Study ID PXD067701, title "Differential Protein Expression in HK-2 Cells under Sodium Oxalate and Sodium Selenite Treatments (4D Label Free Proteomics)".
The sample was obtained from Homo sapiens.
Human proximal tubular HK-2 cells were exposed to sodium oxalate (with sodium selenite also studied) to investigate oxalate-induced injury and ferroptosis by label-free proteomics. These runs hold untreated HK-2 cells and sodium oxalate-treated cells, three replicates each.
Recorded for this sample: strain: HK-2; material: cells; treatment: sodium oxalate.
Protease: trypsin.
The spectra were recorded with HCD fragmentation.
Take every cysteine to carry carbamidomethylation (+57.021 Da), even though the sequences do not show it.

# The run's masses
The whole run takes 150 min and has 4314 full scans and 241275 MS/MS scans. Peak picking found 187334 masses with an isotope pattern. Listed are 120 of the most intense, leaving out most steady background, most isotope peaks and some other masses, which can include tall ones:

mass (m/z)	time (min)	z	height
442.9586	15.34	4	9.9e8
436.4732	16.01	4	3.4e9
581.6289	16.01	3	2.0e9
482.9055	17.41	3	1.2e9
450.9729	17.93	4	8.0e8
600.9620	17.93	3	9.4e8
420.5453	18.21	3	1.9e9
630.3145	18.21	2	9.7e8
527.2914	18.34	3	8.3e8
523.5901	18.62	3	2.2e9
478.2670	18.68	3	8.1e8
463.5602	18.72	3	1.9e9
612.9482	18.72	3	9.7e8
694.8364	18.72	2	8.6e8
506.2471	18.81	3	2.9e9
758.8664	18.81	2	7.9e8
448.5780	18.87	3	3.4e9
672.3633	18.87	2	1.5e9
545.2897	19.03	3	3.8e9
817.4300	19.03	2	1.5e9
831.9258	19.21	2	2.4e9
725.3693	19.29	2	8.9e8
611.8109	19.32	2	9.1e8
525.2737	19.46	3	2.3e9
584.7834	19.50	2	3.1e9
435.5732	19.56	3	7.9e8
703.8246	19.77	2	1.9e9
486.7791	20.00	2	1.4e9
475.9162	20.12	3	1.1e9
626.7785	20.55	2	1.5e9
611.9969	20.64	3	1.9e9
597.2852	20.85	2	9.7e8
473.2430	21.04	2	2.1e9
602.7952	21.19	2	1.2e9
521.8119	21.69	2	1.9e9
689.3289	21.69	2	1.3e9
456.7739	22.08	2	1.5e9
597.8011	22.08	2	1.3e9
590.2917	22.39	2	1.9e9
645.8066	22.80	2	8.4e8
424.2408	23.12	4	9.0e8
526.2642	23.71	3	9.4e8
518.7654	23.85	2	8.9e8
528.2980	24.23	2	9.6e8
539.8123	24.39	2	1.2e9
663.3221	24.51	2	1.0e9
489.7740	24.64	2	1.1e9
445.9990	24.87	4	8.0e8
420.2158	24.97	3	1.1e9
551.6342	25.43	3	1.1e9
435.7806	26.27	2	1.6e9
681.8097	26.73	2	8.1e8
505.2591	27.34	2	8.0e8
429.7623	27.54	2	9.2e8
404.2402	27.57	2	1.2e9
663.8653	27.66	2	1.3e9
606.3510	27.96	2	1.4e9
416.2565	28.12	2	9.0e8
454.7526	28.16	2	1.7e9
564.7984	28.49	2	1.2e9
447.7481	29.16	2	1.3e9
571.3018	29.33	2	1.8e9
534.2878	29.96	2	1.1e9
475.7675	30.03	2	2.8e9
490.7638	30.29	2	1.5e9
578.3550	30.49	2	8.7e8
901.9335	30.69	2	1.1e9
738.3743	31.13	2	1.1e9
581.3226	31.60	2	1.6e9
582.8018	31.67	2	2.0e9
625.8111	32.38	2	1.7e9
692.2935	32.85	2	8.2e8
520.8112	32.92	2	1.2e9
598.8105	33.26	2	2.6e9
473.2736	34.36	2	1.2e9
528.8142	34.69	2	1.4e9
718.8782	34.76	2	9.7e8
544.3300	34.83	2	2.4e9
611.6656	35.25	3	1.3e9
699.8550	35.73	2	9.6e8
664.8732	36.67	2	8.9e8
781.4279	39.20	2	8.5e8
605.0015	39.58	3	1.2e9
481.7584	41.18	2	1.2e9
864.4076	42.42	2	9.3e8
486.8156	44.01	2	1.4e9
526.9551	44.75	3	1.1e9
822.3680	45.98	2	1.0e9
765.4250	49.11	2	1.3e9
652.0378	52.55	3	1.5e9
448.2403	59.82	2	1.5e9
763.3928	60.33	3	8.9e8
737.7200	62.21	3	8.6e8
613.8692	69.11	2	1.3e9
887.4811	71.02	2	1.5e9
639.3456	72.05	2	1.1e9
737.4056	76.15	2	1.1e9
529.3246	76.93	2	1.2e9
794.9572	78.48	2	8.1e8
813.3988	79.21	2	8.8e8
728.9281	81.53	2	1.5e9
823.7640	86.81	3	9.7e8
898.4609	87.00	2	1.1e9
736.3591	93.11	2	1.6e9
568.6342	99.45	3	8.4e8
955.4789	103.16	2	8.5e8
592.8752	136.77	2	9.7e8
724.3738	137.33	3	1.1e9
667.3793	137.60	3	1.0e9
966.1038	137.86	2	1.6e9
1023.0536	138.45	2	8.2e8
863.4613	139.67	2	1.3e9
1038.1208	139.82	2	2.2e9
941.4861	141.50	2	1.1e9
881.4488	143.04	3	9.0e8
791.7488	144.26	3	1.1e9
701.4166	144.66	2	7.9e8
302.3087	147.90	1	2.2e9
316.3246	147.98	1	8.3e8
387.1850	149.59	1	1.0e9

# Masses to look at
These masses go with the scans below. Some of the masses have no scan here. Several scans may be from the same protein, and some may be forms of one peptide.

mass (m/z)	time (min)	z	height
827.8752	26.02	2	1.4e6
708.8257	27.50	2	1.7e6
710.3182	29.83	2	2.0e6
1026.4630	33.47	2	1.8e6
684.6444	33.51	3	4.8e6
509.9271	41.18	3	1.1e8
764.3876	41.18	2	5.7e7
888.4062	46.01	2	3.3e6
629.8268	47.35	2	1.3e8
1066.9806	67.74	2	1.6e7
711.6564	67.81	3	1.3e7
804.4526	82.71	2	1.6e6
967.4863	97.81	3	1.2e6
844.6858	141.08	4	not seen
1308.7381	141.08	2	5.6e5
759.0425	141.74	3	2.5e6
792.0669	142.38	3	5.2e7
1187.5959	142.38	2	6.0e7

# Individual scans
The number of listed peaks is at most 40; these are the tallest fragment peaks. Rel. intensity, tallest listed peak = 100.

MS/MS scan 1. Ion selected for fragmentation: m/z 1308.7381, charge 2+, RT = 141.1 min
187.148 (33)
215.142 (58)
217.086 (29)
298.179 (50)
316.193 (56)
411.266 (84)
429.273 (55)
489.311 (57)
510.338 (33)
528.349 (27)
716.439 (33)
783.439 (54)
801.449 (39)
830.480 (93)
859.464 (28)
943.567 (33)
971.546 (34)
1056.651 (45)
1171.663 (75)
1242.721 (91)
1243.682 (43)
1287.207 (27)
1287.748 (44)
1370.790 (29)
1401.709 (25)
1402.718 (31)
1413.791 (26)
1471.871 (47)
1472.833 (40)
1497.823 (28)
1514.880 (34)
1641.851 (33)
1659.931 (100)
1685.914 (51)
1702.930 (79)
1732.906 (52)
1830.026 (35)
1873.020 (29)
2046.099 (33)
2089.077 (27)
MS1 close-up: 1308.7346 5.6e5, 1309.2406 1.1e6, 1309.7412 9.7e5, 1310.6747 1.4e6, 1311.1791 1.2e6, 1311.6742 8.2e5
ID: TLTIVDTGIGMTK(carb)ADLINNLGTIAK, probability 45%; else TLTLVDTGIGMTK(carb)ADLINNLGTIAK, probability 45%
The I/L forms fit the peaks equally well.
Interpreted peaks under the best match: 187.148 -> a2, 215.142 -> b2, 217.086 -> internal DT, 298.179 -> b3-H2O, 316.193 -> b3, 411.266 -> b4-H2O, 429.273 -> b4, 489.311 -> y5, 510.338 -> b5-H2O, 528.349 -> b5, 716.439 -> y7, 783.439 -> b8-H2O, 801.449 -> b8, 830.480 -> y8, 943.567 -> y9, 971.546 -> b10, 1056.651 -> y10, 1171.663 -> y11, 1242.721 -> y12, 1413.791 -> y13, 1497.823 -> y14-NH3, 1514.880 -> y14, 1685.914 -> y16-NH3, 1702.930 -> y16, 1873.020 -> y18, 2089.077 -> y20

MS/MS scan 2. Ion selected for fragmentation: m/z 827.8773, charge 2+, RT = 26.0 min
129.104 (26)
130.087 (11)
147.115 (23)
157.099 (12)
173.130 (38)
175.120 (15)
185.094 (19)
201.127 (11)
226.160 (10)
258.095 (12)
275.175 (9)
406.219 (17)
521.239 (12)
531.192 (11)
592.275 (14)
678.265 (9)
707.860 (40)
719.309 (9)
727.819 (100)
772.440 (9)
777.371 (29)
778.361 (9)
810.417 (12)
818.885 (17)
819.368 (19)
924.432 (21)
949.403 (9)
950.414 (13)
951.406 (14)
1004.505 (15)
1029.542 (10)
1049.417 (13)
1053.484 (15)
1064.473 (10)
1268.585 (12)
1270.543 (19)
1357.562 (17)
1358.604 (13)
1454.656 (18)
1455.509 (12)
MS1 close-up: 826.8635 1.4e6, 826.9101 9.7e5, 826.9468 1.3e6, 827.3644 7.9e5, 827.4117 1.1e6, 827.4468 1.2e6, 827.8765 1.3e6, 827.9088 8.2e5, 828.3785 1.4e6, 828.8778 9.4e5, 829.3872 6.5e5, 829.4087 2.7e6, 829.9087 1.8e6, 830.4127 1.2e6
ID: SLPSGCEFGQADMQK, probability 99%
Interpreted peaks: 129.104 -> y1-H2O, 130.087 -> y1-NH3, 147.115 -> y1, 157.099 -> internal PS-CO, 173.130 -> a2, 185.094 -> internal PS, 201.127 -> b2, 275.175 -> y2, 406.219 -> y3, 521.239 -> y4, 531.192 -> internal PSGCE, 592.275 -> y5, 678.265 -> internal PSGCEF, 719.309 -> y13-NH3^2, 727.819 -> y13^2, 777.371 -> y7, 818.885 -> p-H2O^2, 819.368 -> p-NH3^2, 924.432 -> y8, 1053.484 -> y9, 1270.543 -> y11, 1357.562 -> y12

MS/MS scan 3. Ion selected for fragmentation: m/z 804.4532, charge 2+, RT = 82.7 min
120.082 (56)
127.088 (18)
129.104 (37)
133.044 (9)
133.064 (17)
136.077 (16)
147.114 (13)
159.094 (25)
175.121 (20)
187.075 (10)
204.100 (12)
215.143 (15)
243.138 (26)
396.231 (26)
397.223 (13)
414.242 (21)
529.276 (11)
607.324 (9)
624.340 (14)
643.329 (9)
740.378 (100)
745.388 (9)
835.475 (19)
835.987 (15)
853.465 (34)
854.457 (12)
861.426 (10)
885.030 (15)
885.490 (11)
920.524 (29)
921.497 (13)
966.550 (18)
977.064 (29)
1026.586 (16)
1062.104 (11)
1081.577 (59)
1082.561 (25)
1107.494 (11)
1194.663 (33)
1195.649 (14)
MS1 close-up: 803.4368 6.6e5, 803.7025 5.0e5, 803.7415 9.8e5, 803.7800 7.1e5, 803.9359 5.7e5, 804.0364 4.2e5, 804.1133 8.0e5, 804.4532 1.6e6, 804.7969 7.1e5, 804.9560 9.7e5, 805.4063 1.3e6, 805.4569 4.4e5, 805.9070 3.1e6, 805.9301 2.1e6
ID: ELK(carb)IDIIPNPQER, probability 90%
Interpreted peaks: 175.121 -> y1, 215.143 -> a2, 243.138 -> b2, 396.231 -> b3-H2O, 414.242 -> b3, 529.276 -> y4, 624.340 -> b5-H2O, 643.329 -> y5, 740.378 -> y6, 853.465 -> y7, 966.550 -> y8, 1081.577 -> y9, 1194.663 -> y10

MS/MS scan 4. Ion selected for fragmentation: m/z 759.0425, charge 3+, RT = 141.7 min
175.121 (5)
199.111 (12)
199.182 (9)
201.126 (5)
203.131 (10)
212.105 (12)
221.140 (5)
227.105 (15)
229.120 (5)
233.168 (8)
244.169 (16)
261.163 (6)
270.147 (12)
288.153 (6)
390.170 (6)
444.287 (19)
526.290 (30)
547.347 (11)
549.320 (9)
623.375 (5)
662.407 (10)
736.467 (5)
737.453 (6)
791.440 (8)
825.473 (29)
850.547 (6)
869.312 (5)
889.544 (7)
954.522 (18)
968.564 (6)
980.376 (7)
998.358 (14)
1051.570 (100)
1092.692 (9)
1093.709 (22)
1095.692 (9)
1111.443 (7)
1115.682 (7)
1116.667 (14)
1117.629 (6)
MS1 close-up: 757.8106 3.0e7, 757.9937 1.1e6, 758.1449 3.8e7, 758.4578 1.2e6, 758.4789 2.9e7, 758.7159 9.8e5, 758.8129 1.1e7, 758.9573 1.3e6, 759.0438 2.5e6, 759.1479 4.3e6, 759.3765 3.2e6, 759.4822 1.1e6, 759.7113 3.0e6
ID: FIMDSCDELIPEYLNFIR, probability 99%
Interpreted peaks: 175.121 -> y1, 199.111 -> internal PE-CO, 227.105 -> internal PE, 233.168 -> a2, 261.163 -> b2, 390.170 -> internal PEY, 526.290 -> y8^2, 549.320 -> y4, 662.407 -> y5, 825.473 -> y6, 954.522 -> y7, 1051.570 -> y8

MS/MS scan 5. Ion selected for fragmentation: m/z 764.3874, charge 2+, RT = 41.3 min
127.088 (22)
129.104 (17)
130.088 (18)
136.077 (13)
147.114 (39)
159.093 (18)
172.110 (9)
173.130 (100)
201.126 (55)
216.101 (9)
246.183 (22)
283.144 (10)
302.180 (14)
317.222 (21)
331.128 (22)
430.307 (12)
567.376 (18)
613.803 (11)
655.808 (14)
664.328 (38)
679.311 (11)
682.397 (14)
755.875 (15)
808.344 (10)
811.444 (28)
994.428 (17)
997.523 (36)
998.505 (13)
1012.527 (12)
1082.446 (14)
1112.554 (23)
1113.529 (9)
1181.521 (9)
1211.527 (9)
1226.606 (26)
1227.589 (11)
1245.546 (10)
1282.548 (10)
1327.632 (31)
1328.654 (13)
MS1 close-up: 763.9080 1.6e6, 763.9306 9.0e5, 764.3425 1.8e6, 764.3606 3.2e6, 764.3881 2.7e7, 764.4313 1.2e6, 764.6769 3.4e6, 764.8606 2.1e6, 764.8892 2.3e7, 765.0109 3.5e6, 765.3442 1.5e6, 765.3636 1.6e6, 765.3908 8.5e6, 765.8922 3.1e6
ID: SLTNDWEDHLAVK, probability 99%
Interpreted peaks: 129.104 -> y1-H2O, 130.088 -> y1-NH3, 147.114 -> y1, 159.093 -> Imm-W, 173.130 -> a2, 201.126 -> b2, 216.101 -> internal TN, 246.183 -> y2, 302.180 -> b3, 317.222 -> y3, 331.128 -> internal TND, 430.307 -> y4, 567.376 -> y5, 613.803 -> y10^2, 655.808 -> y11-NH3^2, 664.328 -> y11^2, 682.397 -> y6, 755.875 -> p-NH3^2, 811.444 -> y7, 997.523 -> y8, 1112.554 -> y9, 1211.527 -> b10, 1226.606 -> y10, 1327.632 -> y11

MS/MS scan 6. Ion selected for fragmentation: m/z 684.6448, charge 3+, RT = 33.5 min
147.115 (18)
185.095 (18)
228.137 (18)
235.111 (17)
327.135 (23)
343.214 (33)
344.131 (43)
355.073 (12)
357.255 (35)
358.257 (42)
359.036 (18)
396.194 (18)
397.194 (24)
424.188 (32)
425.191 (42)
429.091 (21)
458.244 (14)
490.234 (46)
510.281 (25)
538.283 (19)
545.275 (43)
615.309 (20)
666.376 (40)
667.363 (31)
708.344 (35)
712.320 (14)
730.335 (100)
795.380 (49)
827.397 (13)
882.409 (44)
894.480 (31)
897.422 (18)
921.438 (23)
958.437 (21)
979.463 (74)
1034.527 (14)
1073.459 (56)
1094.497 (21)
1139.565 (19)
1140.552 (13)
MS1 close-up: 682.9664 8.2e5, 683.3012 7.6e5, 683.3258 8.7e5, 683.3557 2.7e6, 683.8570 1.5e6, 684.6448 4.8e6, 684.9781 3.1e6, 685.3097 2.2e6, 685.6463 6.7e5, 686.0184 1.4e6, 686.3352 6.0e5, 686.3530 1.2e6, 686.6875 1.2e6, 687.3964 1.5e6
ID: KDEELDPMDPSSYSDAPR, probability 99%
Interpreted peaks: 185.095 -> internal PS, 343.214 -> y3, 344.131 -> internal DPM, 458.244 -> y4, 490.234 -> y9^2, 545.275 -> y5, 615.309 -> b5, 708.344 -> y6, 712.320 -> b6-H2O, 730.335 -> b6, 795.380 -> y7, 827.397 -> b7, 882.409 -> y8, 958.437 -> b8, 979.463 -> y9, 1073.459 -> b9, 1094.497 -> y10

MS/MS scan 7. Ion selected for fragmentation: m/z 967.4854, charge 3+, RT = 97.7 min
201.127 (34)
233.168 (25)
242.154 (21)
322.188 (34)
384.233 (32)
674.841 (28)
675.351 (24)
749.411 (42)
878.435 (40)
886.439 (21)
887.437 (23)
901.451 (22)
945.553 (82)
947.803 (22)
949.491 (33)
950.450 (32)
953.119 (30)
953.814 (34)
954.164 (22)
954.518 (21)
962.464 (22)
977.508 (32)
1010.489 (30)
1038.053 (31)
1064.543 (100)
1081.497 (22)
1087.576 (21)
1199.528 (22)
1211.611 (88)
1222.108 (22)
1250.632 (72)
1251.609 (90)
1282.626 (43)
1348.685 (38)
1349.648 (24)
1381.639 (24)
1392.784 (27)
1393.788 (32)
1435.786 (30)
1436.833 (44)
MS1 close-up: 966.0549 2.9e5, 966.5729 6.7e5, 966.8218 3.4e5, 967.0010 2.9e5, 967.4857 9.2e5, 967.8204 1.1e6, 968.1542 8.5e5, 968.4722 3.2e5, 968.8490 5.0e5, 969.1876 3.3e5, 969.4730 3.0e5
ID: SLTNDWEDHLAVK(carb)HFSVEGQLEFR, probability 40%
Interpreted peaks: 201.127 -> b2, 322.188 -> y2, 674.841 -> y11^2, 675.351 -> y5-NH3, 749.411 -> y6, 878.435 -> y7, 962.464 -> b16^2, 977.508 -> y8, 1064.543 -> y9, 1211.611 -> y10, 1348.685 -> y11, 1381.639 -> b12

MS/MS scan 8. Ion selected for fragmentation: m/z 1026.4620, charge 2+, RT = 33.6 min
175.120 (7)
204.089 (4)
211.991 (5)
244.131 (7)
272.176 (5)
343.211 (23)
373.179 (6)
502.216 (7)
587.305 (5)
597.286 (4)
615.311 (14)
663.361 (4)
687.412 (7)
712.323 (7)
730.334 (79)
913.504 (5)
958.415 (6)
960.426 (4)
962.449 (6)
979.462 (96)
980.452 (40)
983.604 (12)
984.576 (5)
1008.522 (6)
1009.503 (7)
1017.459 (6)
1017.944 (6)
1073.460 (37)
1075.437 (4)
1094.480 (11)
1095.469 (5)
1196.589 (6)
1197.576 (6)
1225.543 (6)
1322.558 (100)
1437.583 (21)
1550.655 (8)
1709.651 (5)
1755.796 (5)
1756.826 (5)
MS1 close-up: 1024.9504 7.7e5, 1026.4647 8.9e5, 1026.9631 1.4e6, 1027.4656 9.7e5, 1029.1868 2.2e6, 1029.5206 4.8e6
The same neutral mass as scan 6, at another charge and at about the same time. Recurring here: scan 6's b5, b6, b8, b9, y3, y9 and y10.
ID: KDEELDPMDPSSYSDAPR, probability 99%
Interpreted peaks: 175.120 -> y1, 244.131 -> b2, 272.176 -> y2, 343.211 -> y3, 373.179 -> b3, 502.216 -> b4, 587.305 -> a5, 597.286 -> b5-H2O, 615.311 -> b5, 712.323 -> b6-H2O, 730.334 -> b6, 958.415 -> b8, 979.462 -> y9, 1017.459 -> p-H2O^2, 1017.944 -> p-NH3^2, 1073.460 -> b9, 1094.480 -> y10, 1225.543 -> y11, 1322.558 -> y12, 1437.583 -> y13, 1550.655 -> y14, 1709.651 -> b15

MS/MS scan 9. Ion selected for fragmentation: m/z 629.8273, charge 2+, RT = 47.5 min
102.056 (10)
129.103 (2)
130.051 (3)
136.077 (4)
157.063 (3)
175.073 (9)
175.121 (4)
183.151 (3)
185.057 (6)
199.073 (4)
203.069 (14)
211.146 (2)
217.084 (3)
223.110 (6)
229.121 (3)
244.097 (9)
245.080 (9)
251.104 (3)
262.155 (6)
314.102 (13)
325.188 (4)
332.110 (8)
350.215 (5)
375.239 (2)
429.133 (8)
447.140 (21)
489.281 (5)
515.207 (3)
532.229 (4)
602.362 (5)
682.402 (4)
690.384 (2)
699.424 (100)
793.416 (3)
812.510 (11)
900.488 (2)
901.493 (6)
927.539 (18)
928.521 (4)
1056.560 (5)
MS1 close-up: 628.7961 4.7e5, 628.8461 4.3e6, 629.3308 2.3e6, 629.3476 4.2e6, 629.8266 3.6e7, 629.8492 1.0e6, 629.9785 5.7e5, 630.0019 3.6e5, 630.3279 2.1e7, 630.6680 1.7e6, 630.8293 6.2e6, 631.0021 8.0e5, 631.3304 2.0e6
ID: DSEDLPLNISR, probability 50%; else DSEDIPLNLSR, probability 50%
The I/L forms fit the peaks equally well.
Interpreted peaks under the best match: 102.056 -> Imm-E, 175.073 -> a2, 175.121 -> y1, 183.151 -> internal LP-CO, 185.057 -> b2-H2O, 199.073 -> internal SE-H2O, 203.069 -> b2, 211.146 -> internal LP, 217.084 -> internal SE, 229.121 -> internal DL, 245.080 -> internal ED, 262.155 -> y2, 314.102 -> b3-H2O, 325.188 -> internal PLN, 332.110 -> b3, 350.215 -> y6^2, 375.239 -> y3, 429.133 -> b4-H2O, 447.140 -> b4, 489.281 -> y4, 602.362 -> y5, 682.402 -> y6-NH3, 699.424 -> y6, 812.510 -> y7, 927.539 -> y8

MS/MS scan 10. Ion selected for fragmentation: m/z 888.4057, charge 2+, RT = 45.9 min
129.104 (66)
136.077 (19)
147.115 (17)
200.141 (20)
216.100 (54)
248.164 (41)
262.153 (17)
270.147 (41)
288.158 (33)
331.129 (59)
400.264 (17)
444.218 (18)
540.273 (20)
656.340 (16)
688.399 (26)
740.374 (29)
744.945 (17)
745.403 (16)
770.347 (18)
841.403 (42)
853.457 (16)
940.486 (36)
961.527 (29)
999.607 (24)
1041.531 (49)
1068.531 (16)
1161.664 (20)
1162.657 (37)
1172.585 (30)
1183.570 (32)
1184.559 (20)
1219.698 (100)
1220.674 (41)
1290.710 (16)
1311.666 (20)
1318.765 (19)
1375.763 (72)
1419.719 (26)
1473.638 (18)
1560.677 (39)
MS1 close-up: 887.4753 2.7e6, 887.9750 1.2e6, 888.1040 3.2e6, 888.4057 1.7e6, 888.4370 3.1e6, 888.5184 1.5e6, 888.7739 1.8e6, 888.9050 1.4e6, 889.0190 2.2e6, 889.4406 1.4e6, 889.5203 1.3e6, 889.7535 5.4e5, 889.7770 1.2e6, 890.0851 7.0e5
ID: SQSGDEMTSLSEYVSR, probability 90%
Interpreted peaks: 136.077 -> Imm-Y, 216.100 -> b2, 262.153 -> y2, 270.147 -> internal SLS-H2O, 288.158 -> internal SLS, 740.374 -> y6, 853.457 -> y7, 940.486 -> y8, 1041.531 -> y9, 1172.585 -> y10, 1473.638 -> y13, 1560.677 -> y14

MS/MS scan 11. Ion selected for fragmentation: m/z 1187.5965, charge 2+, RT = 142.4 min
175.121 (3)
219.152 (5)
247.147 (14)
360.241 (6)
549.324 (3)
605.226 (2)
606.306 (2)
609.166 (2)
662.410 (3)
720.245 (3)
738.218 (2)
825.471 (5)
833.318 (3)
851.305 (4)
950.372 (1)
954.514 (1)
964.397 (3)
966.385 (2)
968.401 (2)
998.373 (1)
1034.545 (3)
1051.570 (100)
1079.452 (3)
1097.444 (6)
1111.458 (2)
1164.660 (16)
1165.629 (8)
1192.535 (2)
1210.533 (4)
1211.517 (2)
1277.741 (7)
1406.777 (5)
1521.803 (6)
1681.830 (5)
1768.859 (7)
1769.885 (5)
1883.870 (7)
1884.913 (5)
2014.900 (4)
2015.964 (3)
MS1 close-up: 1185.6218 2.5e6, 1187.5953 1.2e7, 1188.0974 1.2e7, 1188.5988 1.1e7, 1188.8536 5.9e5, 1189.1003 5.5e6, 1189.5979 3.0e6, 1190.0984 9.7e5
Against scan 4, this peptide measures about 99.07 Da heavier. The peaks in common include scan 4's y1, y4, y5, y6, y7 and y8.
ID: VFIMDSCDELIPEYLNFIR, probability 99%
Interpreted peaks: 175.121 -> y1, 219.152 -> a2, 247.147 -> b2, 549.324 -> y4, 606.306 -> b5, 662.410 -> y5, 825.471 -> y6, 950.372 -> b8-H2O, 954.514 -> y7, 968.401 -> b8, 1034.545 -> y8-NH3, 1051.570 -> y8, 1079.452 -> b9-H2O, 1097.444 -> b9, 1164.660 -> y9, 1192.535 -> b10-H2O, 1210.533 -> b10, 1277.741 -> y10, 1406.777 -> y11, 1521.803 -> y12, 1681.830 -> y13, 1768.859 -> y14, 1883.870 -> y15, 2014.900 -> y16

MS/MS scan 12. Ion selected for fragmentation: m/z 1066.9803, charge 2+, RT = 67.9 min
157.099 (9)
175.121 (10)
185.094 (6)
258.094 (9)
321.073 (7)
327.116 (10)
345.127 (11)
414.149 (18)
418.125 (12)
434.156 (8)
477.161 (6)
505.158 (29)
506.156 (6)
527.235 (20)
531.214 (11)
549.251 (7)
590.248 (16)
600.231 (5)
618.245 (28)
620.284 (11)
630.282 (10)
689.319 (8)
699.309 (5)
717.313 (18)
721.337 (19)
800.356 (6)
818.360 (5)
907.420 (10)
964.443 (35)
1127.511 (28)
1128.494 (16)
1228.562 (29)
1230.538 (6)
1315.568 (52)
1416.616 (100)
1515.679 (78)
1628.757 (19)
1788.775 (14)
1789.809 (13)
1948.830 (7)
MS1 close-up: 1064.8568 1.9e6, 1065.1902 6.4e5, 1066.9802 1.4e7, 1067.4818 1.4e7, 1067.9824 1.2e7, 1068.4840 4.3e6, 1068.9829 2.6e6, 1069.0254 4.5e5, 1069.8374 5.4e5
ID: SPCCIVTSTYGWTANMER, probability 99%
Interpreted peaks: 157.099 -> a2, 175.121 -> y1, 185.094 -> b2, 258.094 -> internal PC, 321.073 -> internal CC, 327.116 -> b3-H2O, 345.127 -> b3, 418.125 -> internal PCC, 434.156 -> internal CCI, 477.161 -> a4, 505.158 -> b4, 531.214 -> internal PCCI, 549.251 -> y4, 590.248 -> a5, 600.231 -> b5-H2O, 618.245 -> b5, 620.284 -> y5, 630.282 -> internal PCCIV, 689.319 -> a6, 699.309 -> b6-H2O, 717.313 -> b6, 721.337 -> y6, 800.356 -> b7-H2O, 818.360 -> b7, 907.420 -> y7, 964.443 -> y8, 1127.511 -> y9, 1228.562 -> y10, 1315.568 -> y11, 1416.616 -> y12, 1515.679 -> y13, 1948.830 -> y16

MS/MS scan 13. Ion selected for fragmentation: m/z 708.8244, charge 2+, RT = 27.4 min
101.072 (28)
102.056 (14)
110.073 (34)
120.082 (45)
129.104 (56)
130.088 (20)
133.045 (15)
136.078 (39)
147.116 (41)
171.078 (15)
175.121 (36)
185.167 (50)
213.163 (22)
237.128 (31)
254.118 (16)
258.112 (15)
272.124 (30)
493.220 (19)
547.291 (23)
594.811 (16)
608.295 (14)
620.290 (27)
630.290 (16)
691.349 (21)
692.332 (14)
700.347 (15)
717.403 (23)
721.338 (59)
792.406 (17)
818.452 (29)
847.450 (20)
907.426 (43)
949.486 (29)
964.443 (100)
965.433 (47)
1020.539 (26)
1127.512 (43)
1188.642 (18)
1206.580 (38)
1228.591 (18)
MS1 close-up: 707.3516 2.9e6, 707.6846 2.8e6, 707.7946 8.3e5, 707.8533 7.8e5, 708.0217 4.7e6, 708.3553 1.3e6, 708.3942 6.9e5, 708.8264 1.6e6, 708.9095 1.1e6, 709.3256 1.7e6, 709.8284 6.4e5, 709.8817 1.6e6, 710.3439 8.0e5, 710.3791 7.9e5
Relative to scan 12, the neutral mass is about 716.31 Da lighter. Shared peaks include that scan's y1, y5, y6, y7, y8 and y9.
ID: TSTYGWTANMER, probability 99%
Interpreted peaks: 102.056 -> Imm-E, 136.078 -> Imm-Y, 171.078 -> b2-H2O, 175.121 -> y1, 272.124 -> b3-H2O, 620.290 -> y5, 721.338 -> y6, 907.426 -> y7, 964.443 -> y8, 1127.512 -> y9

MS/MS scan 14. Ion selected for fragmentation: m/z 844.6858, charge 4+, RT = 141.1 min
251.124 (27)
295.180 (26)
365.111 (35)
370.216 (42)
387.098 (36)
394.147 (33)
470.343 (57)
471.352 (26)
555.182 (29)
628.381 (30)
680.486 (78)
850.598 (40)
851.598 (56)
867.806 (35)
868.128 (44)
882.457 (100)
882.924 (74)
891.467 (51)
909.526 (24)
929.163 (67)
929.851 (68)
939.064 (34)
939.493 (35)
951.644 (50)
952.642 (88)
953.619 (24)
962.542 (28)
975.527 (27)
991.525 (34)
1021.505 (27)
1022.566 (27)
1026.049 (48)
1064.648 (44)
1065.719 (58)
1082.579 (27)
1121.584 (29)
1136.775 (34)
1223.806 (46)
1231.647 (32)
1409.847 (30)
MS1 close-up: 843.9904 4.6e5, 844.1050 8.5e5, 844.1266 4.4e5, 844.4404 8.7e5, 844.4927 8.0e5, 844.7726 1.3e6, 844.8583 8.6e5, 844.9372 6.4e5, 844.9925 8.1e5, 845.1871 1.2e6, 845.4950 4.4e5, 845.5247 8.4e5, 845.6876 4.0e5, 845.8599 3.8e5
ID: EDCSVLAFVLDHLLPHTQNAEDKDTPALAR, probability 60%
Interpreted peaks: 387.098 -> b3-H2O, 628.381 -> y6, 891.467 -> y24^3, 929.163 -> y25^3, 1121.584 -> y20^2

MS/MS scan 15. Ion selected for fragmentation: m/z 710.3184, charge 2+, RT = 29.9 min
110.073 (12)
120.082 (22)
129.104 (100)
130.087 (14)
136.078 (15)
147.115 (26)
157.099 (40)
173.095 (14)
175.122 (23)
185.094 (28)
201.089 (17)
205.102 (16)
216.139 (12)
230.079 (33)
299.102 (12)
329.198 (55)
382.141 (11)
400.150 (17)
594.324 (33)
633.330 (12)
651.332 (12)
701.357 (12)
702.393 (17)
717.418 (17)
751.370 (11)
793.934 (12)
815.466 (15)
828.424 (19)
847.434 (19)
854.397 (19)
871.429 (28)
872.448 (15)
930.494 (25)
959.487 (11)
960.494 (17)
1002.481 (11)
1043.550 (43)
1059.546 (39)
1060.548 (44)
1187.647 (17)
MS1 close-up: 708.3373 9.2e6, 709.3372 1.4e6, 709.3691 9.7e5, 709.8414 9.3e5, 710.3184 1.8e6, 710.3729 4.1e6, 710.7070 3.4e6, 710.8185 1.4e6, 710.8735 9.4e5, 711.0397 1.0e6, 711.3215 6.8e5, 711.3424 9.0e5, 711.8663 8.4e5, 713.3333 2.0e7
ID: DNSTMGYMMAK(carb)K, probability 35%
Interpreted peaks: 129.104 -> y1-H2O, 130.087 -> y1-NH3, 136.078 -> Imm-Y, 147.115 -> y1, 230.079 -> b2, 299.102 -> b3-H2O, 400.150 -> b4-H2O, 651.332 -> y5, 854.397 -> y7-NH3, 871.429 -> y7

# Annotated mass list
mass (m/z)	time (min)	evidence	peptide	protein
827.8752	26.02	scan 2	SLPSGCEFGQADMQK	HUWE1
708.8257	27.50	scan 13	TSTYGWTANMER	HSP90AB1 (or a close relative)
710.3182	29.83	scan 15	DNSTMGYMMAK(carb)K (only a guess)	HSP90AB1 (or a close relative), if the peptide is right
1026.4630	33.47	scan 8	KDEELDPMDPSSYSDAPR	PQBP1
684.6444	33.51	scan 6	KDEELDPMDPSSYSDAPR	PQBP1
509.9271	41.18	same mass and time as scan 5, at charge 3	SLTNDWEDHLAVK	HSP90AB1 (or a close relative)
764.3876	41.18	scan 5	SLTNDWEDHLAVK	HSP90AB1 (or a close relative)
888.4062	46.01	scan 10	SQSGDEMTSLSEYVSR	HSP90AB1
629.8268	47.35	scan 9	DSEDLPLNISR (I or L uncertain)	HSP90AB1 (or a close relative)
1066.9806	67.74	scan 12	SPCCIVTSTYGWTANMER	HSP90AB1 (or a close relative)
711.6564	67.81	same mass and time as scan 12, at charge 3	SPCCIVTSTYGWTANMER	HSP90AB1 (or a close relative)
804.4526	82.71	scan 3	ELK(carb)IDIIPNPQER	HSP90AB1 (or a close relative)
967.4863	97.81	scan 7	SLTNDWEDHLAVK(carb)HFSVEGQLEFR (only a guess)	HSP90AB1 (or a close relative), if the peptide is right
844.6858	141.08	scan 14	EDCSVLAFVLDHLLPHTQNAEDKDTPALAR (uncertain)	HUWE1, if the peptide is right
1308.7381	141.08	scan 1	TLTIVDTGIGMTK(carb)ADLINNLGTIAK (I or L uncertain)	HSP90AB1 (or a close relative)
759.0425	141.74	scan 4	FIMDSCDELIPEYLNFIR	HSP90AB1
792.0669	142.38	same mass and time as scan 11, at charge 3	VFIMDSCDELIPEYLNFIR	HSP90AB1
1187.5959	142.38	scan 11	VFIMDSCDELIPEYLNFIR	HSP90AB1

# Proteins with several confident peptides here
- Scans 1, 3, 4, 5, 9, 10, 11, 12 and 13: 9 peptides of Heat shock protein HSP 90-beta (HSP90AB1, P08238). These scans cover residues 70-107, 307-319, 360-378, 382-392, 460-475 and 587-604 of its 724 residues. 6 of the peptides could also come from a close relative. Scans 7 and 15 may belong here too.